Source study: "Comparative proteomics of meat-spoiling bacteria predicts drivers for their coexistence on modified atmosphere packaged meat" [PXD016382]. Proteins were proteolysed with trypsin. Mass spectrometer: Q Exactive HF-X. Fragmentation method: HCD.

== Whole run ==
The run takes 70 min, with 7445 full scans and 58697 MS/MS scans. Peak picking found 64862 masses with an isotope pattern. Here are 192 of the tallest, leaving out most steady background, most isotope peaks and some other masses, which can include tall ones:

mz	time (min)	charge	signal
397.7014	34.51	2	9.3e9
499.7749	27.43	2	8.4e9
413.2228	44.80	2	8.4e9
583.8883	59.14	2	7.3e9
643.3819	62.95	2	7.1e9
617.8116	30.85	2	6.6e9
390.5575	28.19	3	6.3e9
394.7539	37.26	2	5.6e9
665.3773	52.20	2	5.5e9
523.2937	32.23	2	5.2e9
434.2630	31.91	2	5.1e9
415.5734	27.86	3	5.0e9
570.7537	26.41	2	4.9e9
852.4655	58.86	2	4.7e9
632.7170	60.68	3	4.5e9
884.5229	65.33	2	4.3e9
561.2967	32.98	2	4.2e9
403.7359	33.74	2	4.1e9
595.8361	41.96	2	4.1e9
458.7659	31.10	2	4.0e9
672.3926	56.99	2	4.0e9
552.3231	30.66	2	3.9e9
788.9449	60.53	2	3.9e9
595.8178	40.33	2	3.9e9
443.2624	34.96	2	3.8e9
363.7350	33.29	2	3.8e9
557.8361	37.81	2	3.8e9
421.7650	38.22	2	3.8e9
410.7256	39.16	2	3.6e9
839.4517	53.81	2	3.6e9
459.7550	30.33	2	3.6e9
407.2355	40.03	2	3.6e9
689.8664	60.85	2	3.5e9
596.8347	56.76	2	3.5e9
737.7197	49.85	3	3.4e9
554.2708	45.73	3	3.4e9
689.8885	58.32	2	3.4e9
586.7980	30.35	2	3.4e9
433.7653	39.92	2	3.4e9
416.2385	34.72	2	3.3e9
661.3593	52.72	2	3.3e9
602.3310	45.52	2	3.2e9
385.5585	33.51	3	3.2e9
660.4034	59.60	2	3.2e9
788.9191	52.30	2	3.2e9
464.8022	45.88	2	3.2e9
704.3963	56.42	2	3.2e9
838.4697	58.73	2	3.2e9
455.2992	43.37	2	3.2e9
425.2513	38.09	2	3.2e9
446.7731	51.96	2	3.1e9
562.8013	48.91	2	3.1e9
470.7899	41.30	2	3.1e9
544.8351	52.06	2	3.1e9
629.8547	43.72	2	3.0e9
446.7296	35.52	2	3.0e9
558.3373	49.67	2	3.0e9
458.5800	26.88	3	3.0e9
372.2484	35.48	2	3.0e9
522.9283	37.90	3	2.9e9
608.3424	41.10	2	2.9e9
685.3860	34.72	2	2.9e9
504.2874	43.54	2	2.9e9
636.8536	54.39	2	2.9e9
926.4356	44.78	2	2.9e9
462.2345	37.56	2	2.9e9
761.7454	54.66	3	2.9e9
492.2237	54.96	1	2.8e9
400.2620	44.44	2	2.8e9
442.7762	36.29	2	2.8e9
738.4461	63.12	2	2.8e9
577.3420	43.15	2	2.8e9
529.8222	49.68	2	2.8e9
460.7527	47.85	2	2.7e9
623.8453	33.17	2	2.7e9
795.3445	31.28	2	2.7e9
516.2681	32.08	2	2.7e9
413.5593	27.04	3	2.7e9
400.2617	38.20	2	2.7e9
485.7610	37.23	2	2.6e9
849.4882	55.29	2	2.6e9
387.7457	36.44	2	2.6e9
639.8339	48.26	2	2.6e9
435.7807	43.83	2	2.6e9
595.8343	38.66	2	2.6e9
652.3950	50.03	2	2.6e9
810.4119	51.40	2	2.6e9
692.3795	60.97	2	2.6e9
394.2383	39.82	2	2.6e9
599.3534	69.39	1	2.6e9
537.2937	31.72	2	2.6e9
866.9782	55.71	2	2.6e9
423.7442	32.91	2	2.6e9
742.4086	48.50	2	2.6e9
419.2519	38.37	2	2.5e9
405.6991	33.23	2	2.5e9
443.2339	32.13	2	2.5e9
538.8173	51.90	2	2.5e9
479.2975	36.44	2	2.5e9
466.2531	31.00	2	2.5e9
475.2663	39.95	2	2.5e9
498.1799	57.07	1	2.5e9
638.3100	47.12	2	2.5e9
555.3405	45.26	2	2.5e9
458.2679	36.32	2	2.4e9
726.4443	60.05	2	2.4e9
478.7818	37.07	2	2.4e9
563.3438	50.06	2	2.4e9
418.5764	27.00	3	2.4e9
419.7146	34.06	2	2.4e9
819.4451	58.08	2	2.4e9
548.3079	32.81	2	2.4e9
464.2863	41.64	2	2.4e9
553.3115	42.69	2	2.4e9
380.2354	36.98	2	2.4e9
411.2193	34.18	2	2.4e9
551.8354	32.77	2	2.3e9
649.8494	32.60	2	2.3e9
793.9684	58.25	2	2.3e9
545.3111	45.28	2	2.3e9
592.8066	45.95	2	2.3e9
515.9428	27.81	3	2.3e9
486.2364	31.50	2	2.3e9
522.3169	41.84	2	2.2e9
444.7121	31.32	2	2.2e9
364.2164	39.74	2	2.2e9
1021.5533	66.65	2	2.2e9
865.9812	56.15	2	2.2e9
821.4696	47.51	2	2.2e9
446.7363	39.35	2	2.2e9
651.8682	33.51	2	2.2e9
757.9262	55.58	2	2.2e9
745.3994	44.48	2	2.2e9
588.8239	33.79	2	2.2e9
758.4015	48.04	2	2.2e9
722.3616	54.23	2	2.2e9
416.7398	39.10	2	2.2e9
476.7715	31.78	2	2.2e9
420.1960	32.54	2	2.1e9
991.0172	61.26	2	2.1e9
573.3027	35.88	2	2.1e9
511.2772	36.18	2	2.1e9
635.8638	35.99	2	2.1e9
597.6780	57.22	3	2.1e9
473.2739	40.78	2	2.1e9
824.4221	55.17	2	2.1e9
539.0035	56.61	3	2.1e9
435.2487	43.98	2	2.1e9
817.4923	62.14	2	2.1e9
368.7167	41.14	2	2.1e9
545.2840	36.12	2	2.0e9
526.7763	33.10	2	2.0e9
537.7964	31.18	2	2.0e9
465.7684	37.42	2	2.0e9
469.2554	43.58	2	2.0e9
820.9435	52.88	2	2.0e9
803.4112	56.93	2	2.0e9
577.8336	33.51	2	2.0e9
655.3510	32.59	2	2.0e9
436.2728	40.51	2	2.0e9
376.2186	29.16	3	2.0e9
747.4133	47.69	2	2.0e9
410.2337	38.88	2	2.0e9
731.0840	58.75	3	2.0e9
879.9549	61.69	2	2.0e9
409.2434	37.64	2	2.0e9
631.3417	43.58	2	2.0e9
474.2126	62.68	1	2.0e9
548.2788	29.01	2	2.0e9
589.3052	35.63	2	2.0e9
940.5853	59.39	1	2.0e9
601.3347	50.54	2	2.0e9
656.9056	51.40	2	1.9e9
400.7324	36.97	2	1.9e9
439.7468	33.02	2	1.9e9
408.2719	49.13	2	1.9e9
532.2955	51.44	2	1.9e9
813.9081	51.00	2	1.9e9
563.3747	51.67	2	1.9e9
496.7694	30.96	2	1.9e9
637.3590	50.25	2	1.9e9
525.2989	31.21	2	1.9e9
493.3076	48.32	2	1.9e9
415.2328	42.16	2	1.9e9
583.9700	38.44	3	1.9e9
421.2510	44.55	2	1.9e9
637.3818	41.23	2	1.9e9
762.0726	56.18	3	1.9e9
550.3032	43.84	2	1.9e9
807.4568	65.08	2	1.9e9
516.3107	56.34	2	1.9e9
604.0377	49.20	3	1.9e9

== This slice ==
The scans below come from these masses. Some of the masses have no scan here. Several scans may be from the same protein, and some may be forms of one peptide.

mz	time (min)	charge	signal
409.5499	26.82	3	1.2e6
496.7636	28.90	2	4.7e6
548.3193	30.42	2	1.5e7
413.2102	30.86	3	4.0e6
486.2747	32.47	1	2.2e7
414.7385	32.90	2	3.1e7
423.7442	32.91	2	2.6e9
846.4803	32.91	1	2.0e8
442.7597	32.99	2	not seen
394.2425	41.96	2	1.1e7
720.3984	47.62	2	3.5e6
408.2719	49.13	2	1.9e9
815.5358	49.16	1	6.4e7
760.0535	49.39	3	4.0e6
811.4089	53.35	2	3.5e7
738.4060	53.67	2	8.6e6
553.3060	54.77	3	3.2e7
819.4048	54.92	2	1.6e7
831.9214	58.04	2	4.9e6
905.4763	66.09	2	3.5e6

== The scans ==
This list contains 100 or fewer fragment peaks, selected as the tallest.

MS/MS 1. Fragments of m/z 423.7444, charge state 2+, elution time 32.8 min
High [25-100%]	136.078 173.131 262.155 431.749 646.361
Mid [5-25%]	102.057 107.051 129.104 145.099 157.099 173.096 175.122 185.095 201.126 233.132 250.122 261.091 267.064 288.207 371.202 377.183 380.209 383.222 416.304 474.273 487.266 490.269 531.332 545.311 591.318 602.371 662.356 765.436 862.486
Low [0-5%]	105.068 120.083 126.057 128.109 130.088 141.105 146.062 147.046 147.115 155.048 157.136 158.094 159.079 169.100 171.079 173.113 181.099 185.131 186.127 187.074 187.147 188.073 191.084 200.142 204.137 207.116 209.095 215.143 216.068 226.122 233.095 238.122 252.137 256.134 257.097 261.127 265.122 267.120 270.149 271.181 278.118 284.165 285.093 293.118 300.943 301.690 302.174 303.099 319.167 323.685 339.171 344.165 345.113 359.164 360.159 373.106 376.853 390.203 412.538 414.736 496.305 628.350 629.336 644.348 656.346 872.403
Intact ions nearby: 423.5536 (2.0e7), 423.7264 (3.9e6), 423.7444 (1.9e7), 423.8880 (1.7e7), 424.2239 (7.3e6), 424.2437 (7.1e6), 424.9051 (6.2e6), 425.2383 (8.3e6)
Peptide candidates: {"SITAGELR": "95%"}
Explained peaks:
E immonium 102.057
y1-17 158.094
a2 173.131
y1 175.122
b2 201.126
y2-17 271.181
b3-18 284.165
y2 288.207
b3 302.174
y6^2+ 323.685
internal-TAGE 359.164
parent-18^2+ 414.736
y4 474.273
y5 545.311
y6-18 628.350
y6-17 629.336
y6 646.361

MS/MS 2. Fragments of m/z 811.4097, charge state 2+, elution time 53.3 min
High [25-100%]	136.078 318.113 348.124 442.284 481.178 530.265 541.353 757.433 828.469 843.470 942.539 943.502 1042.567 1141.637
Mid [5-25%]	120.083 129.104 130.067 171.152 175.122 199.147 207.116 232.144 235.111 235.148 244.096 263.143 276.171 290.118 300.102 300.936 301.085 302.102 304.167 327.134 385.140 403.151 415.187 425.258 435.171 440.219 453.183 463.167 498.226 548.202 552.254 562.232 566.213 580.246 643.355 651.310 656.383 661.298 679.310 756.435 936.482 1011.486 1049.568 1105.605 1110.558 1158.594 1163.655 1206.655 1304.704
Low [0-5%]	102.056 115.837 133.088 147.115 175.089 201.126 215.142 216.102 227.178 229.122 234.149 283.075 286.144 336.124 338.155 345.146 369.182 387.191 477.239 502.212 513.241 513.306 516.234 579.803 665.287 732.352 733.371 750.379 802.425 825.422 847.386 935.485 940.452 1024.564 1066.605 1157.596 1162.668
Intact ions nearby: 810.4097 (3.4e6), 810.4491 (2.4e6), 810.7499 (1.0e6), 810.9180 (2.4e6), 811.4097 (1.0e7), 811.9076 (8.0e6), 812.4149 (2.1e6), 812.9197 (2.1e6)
Peptide candidates: {"DW(ox)YVVDATDVPLGR": "75%", "another sequence or form": "25%"}
Explained peaks:
Y immonium 136.078
internal-VV-28 171.152
y1 175.122
internal-VV 199.147
y2 232.144
internal-YV-28 235.148
internal-YV 263.143
internal-VDA 286.144
a2 290.118
b2-18 300.102
b2 318.113
internal-VDAT 387.191
internal-DATD 403.151
y4-17 425.258
y4 442.284
a3 453.183
b3-18 463.167
internal-YVVD 477.239
b3 481.178
y5 541.353
a4 552.254
b4-18 562.232
b4 580.246
y6 656.383
y7 757.433
y8 828.469
y9 943.502
y10-18 1024.564
y10 1042.567
y11 1141.637
y12 1304.704

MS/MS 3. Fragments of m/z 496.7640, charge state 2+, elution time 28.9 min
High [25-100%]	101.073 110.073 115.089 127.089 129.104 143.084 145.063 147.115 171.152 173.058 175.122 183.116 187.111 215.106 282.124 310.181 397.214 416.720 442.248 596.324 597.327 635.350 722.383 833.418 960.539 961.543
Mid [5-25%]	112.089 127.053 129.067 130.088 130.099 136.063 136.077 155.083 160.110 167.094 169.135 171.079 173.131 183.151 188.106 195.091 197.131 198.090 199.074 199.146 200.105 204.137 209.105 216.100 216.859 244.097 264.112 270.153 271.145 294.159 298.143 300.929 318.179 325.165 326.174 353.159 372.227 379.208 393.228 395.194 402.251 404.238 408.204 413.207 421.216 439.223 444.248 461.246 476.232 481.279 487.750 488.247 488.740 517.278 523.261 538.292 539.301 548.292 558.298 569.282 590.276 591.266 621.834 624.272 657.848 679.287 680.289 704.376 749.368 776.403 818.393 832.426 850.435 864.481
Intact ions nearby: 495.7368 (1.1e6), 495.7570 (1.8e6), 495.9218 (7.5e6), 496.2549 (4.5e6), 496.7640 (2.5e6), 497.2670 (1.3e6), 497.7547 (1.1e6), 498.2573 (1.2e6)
Peptide candidates: {"AAQSPVEYK": "99%"}
Explained peaks:
Q immonium 101.073
a2 115.089
y1-18 129.104
y1-17 130.088
Y immonium 136.077
b2 143.084
y1 147.115
b3 271.145
y2 310.181
y5^2+ 318.179
internal-PVE 326.174
internal-SPVE 413.207
y7-18^2+ 416.720
y3-18 421.216
y3 439.223
y8^2+ 461.246
parent-17^2+ 488.247
y4 538.292
y5 635.350
y6-18 704.376
y6 722.383
y7-18 832.426
y7-17 833.418
y7 850.435

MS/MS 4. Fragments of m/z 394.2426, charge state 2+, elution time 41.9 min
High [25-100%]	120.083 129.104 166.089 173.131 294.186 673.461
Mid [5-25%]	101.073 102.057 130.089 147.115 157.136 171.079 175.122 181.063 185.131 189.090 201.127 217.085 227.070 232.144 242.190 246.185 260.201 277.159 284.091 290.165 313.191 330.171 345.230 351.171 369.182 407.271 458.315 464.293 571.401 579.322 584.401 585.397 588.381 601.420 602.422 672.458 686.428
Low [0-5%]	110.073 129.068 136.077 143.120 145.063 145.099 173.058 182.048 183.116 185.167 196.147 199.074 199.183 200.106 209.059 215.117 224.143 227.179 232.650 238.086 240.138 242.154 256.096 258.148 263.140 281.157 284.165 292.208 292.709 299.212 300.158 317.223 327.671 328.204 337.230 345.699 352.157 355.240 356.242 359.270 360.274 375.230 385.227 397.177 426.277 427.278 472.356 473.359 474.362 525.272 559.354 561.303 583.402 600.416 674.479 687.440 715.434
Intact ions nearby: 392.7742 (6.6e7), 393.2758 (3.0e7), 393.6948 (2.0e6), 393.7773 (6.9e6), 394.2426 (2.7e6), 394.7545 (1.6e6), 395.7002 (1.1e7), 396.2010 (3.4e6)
Peptide candidates: {"TDLLIGR": "90%"}
Explained peaks:
y1 175.122
a2 189.090
b2-18 199.074
y2-17 215.117
b2 217.085
y2 232.144
y3-17 328.204
b3 330.171
y3 345.230
y4 458.315
y5 571.401
y6 686.428

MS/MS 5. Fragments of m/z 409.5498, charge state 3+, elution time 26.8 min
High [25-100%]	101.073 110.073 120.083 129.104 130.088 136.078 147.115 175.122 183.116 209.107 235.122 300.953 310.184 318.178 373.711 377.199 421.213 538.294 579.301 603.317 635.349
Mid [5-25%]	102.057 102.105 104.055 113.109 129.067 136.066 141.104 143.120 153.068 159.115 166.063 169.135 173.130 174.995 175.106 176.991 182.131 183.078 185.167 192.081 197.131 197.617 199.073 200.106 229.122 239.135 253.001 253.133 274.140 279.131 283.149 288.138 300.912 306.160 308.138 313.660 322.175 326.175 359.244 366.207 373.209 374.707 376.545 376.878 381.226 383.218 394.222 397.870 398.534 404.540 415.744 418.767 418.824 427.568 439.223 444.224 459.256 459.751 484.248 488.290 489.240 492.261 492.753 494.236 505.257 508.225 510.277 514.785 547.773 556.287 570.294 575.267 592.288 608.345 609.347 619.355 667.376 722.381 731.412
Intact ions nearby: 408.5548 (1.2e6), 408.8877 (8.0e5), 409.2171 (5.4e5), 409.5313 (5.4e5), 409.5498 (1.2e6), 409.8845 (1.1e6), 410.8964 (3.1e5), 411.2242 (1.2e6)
Relative to scan 3, the neutral mass is about 234.11 Da heavier. Shared peaks include scan 3's y1, y2, y3, y4, y5, y5^2+ and y6. Shifted by that mass: scan 3's b2 to 377.199 (b4 here), b3 to 505.257 (b5 here).
Peptide candidates: {"PHAAQSPVEYK": "99%"}
Explained peaks:
Q immonium 101.073
E immonium 102.057
H immonium 110.073
y1-18 129.104
y1-17 130.088
Y immonium 136.078
y1 147.115
b2 235.122
b5^2+ 253.133
b6-17^2+ 288.138
b3 306.160
y2 310.184
y5^2+ 318.178
internal-PVE 326.175
b4 377.199
y3-18 421.213
y3 439.223
internal-PVEY 489.240
b5 505.257
y4 538.294
y10-18^2+ 556.287
b6-17 575.267
b6 592.288
y5 635.349
y6 722.381

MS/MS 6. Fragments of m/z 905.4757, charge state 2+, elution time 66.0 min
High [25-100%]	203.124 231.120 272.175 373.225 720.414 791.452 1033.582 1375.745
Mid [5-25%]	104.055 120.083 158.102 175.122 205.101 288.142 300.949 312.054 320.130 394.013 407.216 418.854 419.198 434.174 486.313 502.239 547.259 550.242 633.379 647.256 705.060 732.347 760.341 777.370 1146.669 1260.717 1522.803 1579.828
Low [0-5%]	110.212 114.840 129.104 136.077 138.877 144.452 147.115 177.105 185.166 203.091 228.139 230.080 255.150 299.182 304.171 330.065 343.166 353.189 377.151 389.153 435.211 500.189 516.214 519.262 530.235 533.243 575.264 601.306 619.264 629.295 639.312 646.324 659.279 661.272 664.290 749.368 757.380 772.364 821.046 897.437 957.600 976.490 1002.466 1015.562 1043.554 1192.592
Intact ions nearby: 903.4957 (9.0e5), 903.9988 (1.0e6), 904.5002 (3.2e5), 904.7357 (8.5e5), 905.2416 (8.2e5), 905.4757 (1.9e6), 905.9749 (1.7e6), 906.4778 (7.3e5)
Peptide candidates: {"MVGFDNIEIASFLTPR": "99%"}
Explained peaks:
M immonium 104.055
F immonium 120.083
y1 175.122
internal-GF-28 177.105
a2 203.124
internal-GF 205.101
internal-NI 228.139
internal-DN 230.080
b2 231.120
y2-17 255.150
y2 272.175
b3 288.142
internal-VGF 304.171
internal-GFD 320.130
internal-DNI 343.166
y3 373.225
internal-FDN 377.151
a4 407.216
internal-VGFD 419.198
internal-GFDN 434.174
b4 435.211
y4 486.313
b5 550.242
y5 633.379
b6-17 647.256
b6 664.290
y6 720.414
b7-17 760.341
b7 777.370
y7 791.452
b9-17 1002.466
y9-18 1015.562
y9 1033.582
y10 1146.669
y11 1260.717
y12 1375.745
y13 1522.803
y14 1579.828

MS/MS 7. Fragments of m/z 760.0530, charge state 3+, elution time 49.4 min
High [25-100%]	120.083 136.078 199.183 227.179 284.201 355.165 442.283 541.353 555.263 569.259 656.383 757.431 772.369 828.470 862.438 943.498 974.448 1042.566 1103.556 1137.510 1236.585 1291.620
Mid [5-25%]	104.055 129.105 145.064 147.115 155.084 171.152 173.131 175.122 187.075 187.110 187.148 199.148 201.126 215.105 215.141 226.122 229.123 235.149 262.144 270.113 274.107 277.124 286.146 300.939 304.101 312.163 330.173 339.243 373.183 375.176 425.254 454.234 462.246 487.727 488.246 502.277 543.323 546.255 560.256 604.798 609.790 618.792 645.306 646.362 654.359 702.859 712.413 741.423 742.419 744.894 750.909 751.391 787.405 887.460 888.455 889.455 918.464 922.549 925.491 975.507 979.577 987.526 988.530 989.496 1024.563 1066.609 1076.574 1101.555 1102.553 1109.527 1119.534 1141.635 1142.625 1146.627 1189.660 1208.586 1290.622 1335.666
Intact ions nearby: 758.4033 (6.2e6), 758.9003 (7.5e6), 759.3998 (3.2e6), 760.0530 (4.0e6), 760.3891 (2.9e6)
Peptide candidates: {"SGEVQRDW(ox)YVVDATDVPLGR": "90%"}
Explained peaks:
Y immonium 136.078
b2 145.064
internal-VV-28 171.152
y1 175.122
internal-GE 187.075
internal-VD-28 187.110
internal-VV 199.148
internal-EV-28 201.126
internal-VD 215.105
internal-EV 229.123
b3 274.107
internal-GEV 286.146
internal-DVP 312.163
b4-18 355.165
y4-17 425.254
y4 442.283
b8^2+ 487.727
y5 541.353
b9-18^2+ 560.256
b9^2+ 569.259
b10-18^2+ 609.790
b10^2+ 618.792
y6 656.383
y13-18^2+ 744.894
y7 757.431
b7 772.369
y8 828.470
y15^2+ 889.455
y9-18 925.491
y9 943.498
b8 974.448
y10-18 1024.563
y10 1042.566
b9 1137.510
y11 1141.635
a10 1208.586
b10 1236.585

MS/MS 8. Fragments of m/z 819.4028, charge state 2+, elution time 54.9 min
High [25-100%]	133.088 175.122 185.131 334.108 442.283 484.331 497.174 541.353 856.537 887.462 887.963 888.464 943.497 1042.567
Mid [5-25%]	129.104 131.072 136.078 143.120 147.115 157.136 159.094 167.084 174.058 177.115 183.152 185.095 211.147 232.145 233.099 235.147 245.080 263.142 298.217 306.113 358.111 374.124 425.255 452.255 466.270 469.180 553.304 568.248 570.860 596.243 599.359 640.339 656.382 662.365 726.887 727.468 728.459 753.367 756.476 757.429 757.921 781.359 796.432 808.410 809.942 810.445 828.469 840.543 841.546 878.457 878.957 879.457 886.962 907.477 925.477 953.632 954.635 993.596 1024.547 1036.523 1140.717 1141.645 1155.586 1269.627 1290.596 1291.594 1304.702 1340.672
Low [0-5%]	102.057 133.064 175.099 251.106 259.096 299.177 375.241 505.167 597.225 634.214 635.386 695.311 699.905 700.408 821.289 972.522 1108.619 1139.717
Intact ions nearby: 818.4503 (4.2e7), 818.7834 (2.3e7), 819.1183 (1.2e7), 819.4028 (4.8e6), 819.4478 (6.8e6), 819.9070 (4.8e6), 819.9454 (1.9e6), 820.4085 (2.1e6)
Compared with scan 7, the neutral mass is about 640.35 Da lighter. The peaks in common include scan 7's y4, y5, y6, y7, y8, y9, y10 and y11. Shifted by that mass: scan 7's b8 to 334.108 (b2 here), b9 to 497.174 (b3 here), b10 to 596.243 (b4 here).
Peptide candidates: {"DW(diox)YVVDATDVPLGR": "90%"}
Explained peaks:
Y immonium 136.078
W immonium 159.094
y1 175.122
y2 232.145
a2 306.113
b2 334.108
y4-17 425.255
y4 442.283
a3 469.180
b3 497.174
y5 541.353
a4 568.248
b4 596.243
y6 656.382
b5 695.311
y7 757.429
y8 828.469
y9 943.497
y10-18 1024.547
y10 1042.567
y11 1141.645
y12 1304.702

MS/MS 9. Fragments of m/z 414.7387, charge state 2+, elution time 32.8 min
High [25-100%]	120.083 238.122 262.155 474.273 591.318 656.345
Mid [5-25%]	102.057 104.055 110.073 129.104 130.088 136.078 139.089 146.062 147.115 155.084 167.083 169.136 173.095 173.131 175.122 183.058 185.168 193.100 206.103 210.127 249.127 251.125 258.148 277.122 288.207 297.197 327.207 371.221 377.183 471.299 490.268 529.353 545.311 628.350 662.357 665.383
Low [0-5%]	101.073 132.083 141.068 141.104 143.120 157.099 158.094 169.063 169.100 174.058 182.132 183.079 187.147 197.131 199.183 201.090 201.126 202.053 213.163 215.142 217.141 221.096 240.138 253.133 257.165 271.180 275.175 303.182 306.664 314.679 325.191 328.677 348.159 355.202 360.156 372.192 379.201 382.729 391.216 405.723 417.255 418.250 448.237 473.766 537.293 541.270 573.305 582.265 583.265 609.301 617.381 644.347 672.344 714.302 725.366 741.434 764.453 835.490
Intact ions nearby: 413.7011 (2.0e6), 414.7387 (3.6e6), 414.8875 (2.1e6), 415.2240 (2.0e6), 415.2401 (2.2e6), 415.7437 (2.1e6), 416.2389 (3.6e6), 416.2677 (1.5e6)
Against scan 1, this peptide measures about 18.01 Da lighter. Recurring here: scan 1's b2, y1, y2, y4 and y5. Moved by the same mass, divided by the ion's charge: that scan's y6 to 628.350, y6^2+ to 314.679.
Peptide candidates: {"SIT(-h2o)AGELR": "90%"}
Explained peaks:
E immonium 102.057
y1-17 158.094
a2 173.131
y1 175.122
b2 201.126
y2-17 271.180
y2 288.207
y6^2+ 314.679
a4 327.207
b4 355.202
y7^2+ 371.221
y3 417.255
y4 474.273
b6 541.270
y5 545.311
y6 628.350
y7 741.434

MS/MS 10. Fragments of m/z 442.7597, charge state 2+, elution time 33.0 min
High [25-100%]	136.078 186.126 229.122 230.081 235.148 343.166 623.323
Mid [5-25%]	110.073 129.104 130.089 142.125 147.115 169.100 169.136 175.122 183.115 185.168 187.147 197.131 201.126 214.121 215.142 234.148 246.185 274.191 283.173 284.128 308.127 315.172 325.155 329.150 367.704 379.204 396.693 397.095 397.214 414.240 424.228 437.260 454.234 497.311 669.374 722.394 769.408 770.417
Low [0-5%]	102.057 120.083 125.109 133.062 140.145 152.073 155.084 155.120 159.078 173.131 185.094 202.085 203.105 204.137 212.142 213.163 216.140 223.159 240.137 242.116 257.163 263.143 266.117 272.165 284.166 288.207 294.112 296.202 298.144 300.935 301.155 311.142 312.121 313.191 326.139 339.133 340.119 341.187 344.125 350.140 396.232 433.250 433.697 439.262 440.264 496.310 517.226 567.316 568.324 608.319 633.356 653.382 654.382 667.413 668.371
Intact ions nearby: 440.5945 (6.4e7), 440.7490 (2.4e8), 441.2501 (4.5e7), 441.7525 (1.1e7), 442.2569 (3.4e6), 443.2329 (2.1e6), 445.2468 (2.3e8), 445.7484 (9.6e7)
Peptide candidates: {"LTTIGYSK at M+2": "95%"}
Explained peaks:
y1-18 129.104
y1-17 130.089
Y immonium 136.078
y1 147.115
a2 187.147
b2-18 197.131
b2 215.142
y2-18 216.140
y2 234.148
y5^2+ 284.166
y3-18 379.204
y3 397.214
y4 454.234
y5 567.316
y5 M+1 568.324
y6 668.371
y6 M+1 669.374

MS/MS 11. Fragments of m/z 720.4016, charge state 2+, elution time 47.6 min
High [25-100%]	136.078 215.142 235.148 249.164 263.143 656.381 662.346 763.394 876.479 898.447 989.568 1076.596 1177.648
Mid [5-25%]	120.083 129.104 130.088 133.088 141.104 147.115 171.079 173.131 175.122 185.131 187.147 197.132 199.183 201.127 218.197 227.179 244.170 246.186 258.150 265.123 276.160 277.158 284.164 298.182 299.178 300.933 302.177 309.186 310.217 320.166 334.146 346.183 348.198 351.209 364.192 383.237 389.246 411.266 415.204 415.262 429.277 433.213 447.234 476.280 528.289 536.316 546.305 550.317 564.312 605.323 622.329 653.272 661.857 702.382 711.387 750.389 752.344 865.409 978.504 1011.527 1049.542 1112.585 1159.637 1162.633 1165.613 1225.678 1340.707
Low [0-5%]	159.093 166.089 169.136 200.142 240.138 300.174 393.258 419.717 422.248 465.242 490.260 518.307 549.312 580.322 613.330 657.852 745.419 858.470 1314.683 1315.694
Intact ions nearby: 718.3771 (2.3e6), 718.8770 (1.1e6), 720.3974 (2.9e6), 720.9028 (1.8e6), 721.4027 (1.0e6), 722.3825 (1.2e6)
Peptide candidates: {"VYTSLITGESLEK": "90%"}
Explained peaks:
y1-18 129.104
y1-17 130.088
Y immonium 136.078
y1 147.115
internal-SL-28 173.131
internal-IT-28 187.147
internal-IT-18 197.132
internal-LI-28 199.183
internal-SL 201.127
internal-IT 215.142
internal-LI 227.179
a2 235.148
y2-18 258.150
b2 263.143
internal-YT 265.123
y2 276.160
internal-TSL-18 284.164
internal-TSL 302.177
b3-18 346.183
b3 364.192
y3 389.246
internal-TSLI 415.262
b4-18 433.213
internal-YTSL 465.242
y4 476.280
a5 536.316
b5-18 546.305
b5 564.312
y11-18^2+ 580.322
y5 605.323
y12-18^2+ 661.857
y6 662.346
parent-18^2+ 711.387
y7 763.394
y8-18 858.470
y8 876.479
y9 989.568
y10 1076.596
y11-18 1159.637
y11 1177.648
y12 1340.707

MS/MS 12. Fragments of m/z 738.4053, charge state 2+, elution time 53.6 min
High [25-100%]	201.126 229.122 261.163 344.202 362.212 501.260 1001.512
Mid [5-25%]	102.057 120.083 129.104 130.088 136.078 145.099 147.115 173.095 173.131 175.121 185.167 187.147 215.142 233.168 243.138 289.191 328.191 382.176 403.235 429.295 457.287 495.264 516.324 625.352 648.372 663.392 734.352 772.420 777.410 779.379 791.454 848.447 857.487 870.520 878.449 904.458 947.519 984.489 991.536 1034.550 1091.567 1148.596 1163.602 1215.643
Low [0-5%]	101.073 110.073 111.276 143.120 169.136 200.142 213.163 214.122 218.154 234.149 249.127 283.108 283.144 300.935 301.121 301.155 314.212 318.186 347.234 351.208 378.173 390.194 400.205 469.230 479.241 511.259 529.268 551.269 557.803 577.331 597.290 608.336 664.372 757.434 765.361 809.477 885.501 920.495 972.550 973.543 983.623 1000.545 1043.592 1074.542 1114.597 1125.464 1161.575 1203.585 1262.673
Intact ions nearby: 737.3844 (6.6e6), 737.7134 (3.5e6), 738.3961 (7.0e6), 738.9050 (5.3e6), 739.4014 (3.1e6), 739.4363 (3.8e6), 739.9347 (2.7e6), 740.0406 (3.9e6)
Peptide candidates: {"LFTIPGLHQMYR": "99%"}
Explained peaks:
Q immonium 101.073
H immonium 110.073
F immonium 120.083
Y immonium 136.078
y1 175.121
a2 233.168
b2 261.163
b3-18 344.202
b3 362.212
b4-18 457.287
y3 469.230
y8^2+ 501.260
y9^2+ 557.803
y4 597.290
y5 734.352
y7 904.458
y8-17 984.489
y8 1001.512
y9 1114.597
y10 1215.643
Likely also present: LGEHNIDVLEGNEQFINAAK [z=3] - y1 147.115, y2 218.154, y3 289.191, y4 403.235, y5 516.324, b5 551.269, y6 663.392, b7 779.379, y7 791.454, b8 878.449, y8 920.495, b9 991.536, y10 1091.567

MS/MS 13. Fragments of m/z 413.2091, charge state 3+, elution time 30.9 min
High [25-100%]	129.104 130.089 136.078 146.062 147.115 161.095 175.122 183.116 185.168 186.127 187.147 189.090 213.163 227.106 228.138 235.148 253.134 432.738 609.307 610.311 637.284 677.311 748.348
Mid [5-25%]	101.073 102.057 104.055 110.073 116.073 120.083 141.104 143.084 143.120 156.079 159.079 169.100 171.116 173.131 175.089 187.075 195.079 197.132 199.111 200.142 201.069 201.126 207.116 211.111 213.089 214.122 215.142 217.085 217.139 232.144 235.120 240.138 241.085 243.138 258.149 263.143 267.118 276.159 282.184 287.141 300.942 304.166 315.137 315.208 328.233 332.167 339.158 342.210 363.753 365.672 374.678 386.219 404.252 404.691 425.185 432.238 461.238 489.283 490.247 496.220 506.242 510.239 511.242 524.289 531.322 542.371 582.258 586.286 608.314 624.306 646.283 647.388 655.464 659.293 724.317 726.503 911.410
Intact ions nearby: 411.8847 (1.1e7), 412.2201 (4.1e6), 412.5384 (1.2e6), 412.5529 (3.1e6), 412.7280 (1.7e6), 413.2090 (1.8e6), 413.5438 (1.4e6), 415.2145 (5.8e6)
Peptide candidates: {"LNVYAGTEHPH": "99%"}
Explained peaks:
E immonium 102.057
H immonium 110.073
Y immonium 136.078
y1 156.079
a2 200.142
b2-17 211.111
b2 228.138
y2-18 235.120
y2 253.134
y6^2+ 339.158
y7-18^2+ 365.672
y7^2+ 374.678
y6-18 659.293
y6 677.311
y7 748.348
y8 911.410

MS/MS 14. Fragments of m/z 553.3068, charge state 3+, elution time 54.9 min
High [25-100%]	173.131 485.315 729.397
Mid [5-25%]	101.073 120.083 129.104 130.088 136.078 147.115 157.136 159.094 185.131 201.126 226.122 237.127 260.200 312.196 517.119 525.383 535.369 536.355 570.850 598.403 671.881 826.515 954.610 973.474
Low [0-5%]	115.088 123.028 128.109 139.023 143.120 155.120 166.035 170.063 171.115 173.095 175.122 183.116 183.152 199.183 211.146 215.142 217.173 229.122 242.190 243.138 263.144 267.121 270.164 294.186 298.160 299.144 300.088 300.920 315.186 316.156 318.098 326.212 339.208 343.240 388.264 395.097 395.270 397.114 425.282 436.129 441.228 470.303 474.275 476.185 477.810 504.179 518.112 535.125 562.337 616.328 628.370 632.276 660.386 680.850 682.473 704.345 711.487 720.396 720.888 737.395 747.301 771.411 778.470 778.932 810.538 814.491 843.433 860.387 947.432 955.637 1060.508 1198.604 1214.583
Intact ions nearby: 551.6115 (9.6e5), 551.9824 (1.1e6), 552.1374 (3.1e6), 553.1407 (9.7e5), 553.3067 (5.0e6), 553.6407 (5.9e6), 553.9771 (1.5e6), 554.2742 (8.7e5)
Peptide candidates: {"TVDSDWKDILPQIK": "99%"}
Explained peaks:
Q immonium 101.073
y1-18 129.104
y1-17 130.088
y1 147.115
W immonium 159.094
a2 173.131
b2-18 183.116
internal-LP-28 183.152
b2 201.126
internal-LP 211.146
internal-PQ 226.122
internal-DI 229.122
y2-18 242.190
y2 260.200
internal-DSD-18 300.088
internal-WK 315.186
b3 316.156
internal-DSD 318.098
internal-LPQ 339.208
y3 388.264
internal-KDIL 470.303
y8^2+ 477.810
y4 485.315
internal-DSDW 504.179
y9-17^2+ 562.337
y9^2+ 570.850
y5 598.403
y10^2+ 628.370
y11^2+ 671.881
y6 711.487
y12-18^2+ 720.396
y12-17^2+ 720.888
y12^2+ 729.397
y13^2+ 778.932
y7 826.515
b8 947.432
y8 954.610
b9 1060.508

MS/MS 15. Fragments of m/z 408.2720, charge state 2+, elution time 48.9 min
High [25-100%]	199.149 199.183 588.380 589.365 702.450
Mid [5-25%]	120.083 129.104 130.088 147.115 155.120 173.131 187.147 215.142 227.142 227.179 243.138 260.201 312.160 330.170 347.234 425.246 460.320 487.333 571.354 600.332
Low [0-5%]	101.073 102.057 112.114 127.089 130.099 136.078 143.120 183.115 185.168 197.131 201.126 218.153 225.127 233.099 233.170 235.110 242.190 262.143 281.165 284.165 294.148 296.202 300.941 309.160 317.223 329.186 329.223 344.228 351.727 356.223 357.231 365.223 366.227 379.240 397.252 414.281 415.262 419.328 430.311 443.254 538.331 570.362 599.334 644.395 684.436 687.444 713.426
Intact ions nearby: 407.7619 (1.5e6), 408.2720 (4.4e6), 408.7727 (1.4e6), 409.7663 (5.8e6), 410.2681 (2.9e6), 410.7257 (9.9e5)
Peptide candidates: {"LLELSIK": "99%"}
Explained peaks:
E immonium 102.057
y1-18 129.104
y1-17 130.088
y1 147.115
internal-LS-28 173.131
internal-LS-18 183.115
a2 199.183
internal-LS 201.126
internal-LE-28 215.142
internal-LE-18 225.127
b2 227.179
y2-18 242.190
internal-LE 243.138
y2 260.201
internal-ELS-18 312.160
y3-18 329.223
internal-ELS 330.170
y3 347.234
y6^2+ 351.727
b3 356.223
internal-LELS 443.254
y4 460.320
b5-18 538.331
y5-18 571.354
y5 589.365
y6-18 684.436
y6 702.450

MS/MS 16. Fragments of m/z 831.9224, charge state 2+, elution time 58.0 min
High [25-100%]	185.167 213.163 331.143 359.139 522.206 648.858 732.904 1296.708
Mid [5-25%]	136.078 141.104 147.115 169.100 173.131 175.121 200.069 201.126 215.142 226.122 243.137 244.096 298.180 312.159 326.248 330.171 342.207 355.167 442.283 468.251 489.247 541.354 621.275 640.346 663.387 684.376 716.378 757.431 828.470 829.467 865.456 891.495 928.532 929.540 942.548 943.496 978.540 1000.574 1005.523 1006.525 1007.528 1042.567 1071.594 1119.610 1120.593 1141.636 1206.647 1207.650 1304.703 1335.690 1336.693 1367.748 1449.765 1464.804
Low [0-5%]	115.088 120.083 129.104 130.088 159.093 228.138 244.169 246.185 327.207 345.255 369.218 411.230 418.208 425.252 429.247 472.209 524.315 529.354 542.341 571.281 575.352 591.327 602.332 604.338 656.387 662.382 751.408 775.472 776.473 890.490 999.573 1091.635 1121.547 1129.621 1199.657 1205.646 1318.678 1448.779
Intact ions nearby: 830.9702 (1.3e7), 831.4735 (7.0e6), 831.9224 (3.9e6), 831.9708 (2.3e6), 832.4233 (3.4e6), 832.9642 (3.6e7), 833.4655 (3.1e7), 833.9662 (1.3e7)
Against scan 8, the neutral mass is about 25.04 Da heavier. Recurring here: that scan's y5, y6, y7, y8, y9, y10, y11 and y12. Shifted by that mass: that scan's b2 to 359.139, b3 to 522.206, b4 to 621.275.
Peptide candidates: {"(cam)-DWYVVDATDVPLGR": "65%", "D(cam)WYVVDATDVPLGR": "5%", "another sequence or form": "30%"}
Explained peaks under the best match:
Y immonium 136.078
W immonium 159.093
y1 175.121
internal-DVP 312.159
a2 331.143
b2 359.139
y4 442.283
b3 522.206
y5 541.354
b4 621.275
y6 656.387
y7 757.431
y8 828.470
y9 943.496
y10 1042.567
y11 1141.636
y12 1304.703

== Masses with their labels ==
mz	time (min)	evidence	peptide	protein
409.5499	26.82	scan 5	PHAAQSPVEYK	rplM
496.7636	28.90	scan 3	AAQSPVEYK	rplM
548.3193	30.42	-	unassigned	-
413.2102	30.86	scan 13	LNVYAGTEHPH	rplM
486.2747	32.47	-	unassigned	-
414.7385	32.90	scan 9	SIT(-h2o)AGELR	rplM
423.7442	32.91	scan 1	SITAGELR	rplM
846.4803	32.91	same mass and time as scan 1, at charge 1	SITAGELR	rplM
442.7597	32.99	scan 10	LTTIGYSK at M+2	LacI family transcriptional regulator (A0A1D2LHB6)
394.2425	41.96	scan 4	TDLLIGR	LacI family transcriptional regulator (A0A1D2LHB6)
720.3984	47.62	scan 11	VYTSLITGESLEK	LacI family transcriptional regulator (A0A1D2LHB6)
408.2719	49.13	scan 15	LLELSIK	rplM
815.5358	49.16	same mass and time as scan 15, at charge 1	LLELSIK	rplM
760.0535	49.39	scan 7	SGEVQRDW(ox)YVVDATDVPLGR	rplM
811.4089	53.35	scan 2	DW(ox)YVVDATDVPLGR (uncertain)	rplM, if the peptide is right
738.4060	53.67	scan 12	LFTIPGLHQMYR	Putative N-terminal domain scaffold protein Nfu/NifU (A0A1D2LA25)
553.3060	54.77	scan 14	TVDSDWKDILPQIK	Putative N-terminal domain scaffold protein Nfu/NifU (A0A1D2LA25)
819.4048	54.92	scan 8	DW(diox)YVVDATDVPLGR	rplM
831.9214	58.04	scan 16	(cam)-DWYVVDATDVPLGR (uncertain)	rplM, if the peptide is right
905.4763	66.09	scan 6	MVGFDNIEIASFLTPR	LacI family transcriptional regulator (A0A1D2LHB6)

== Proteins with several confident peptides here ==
- Scans 1, 3, 5, 7, 8, 9, 13 and 15: 7 peptides of Large ribosomal subunit protein uL13 (rplM, A0A1D2KUI6). These scans cover residues 9-28, 87-94, 101-107 and 123-142 of its 145 residues. Scans 2 and 16 may belong here too.
- Scans 4, 6, 10 and 11: 4 peptides of LacI family transcriptional regulator (CNY62_02915, A0A1D2LHB6). These scans cover residues 250-256, 260-283 and 308-320 of its 322 residues.
- Scans 12 and 14: 2 peptides of Putative N-terminal domain scaffold protein Nfu/NifU (BTBSAS_140016, A0A1D2LA25). These scans cover residues 46-57 and 67-80 of its 85 residues.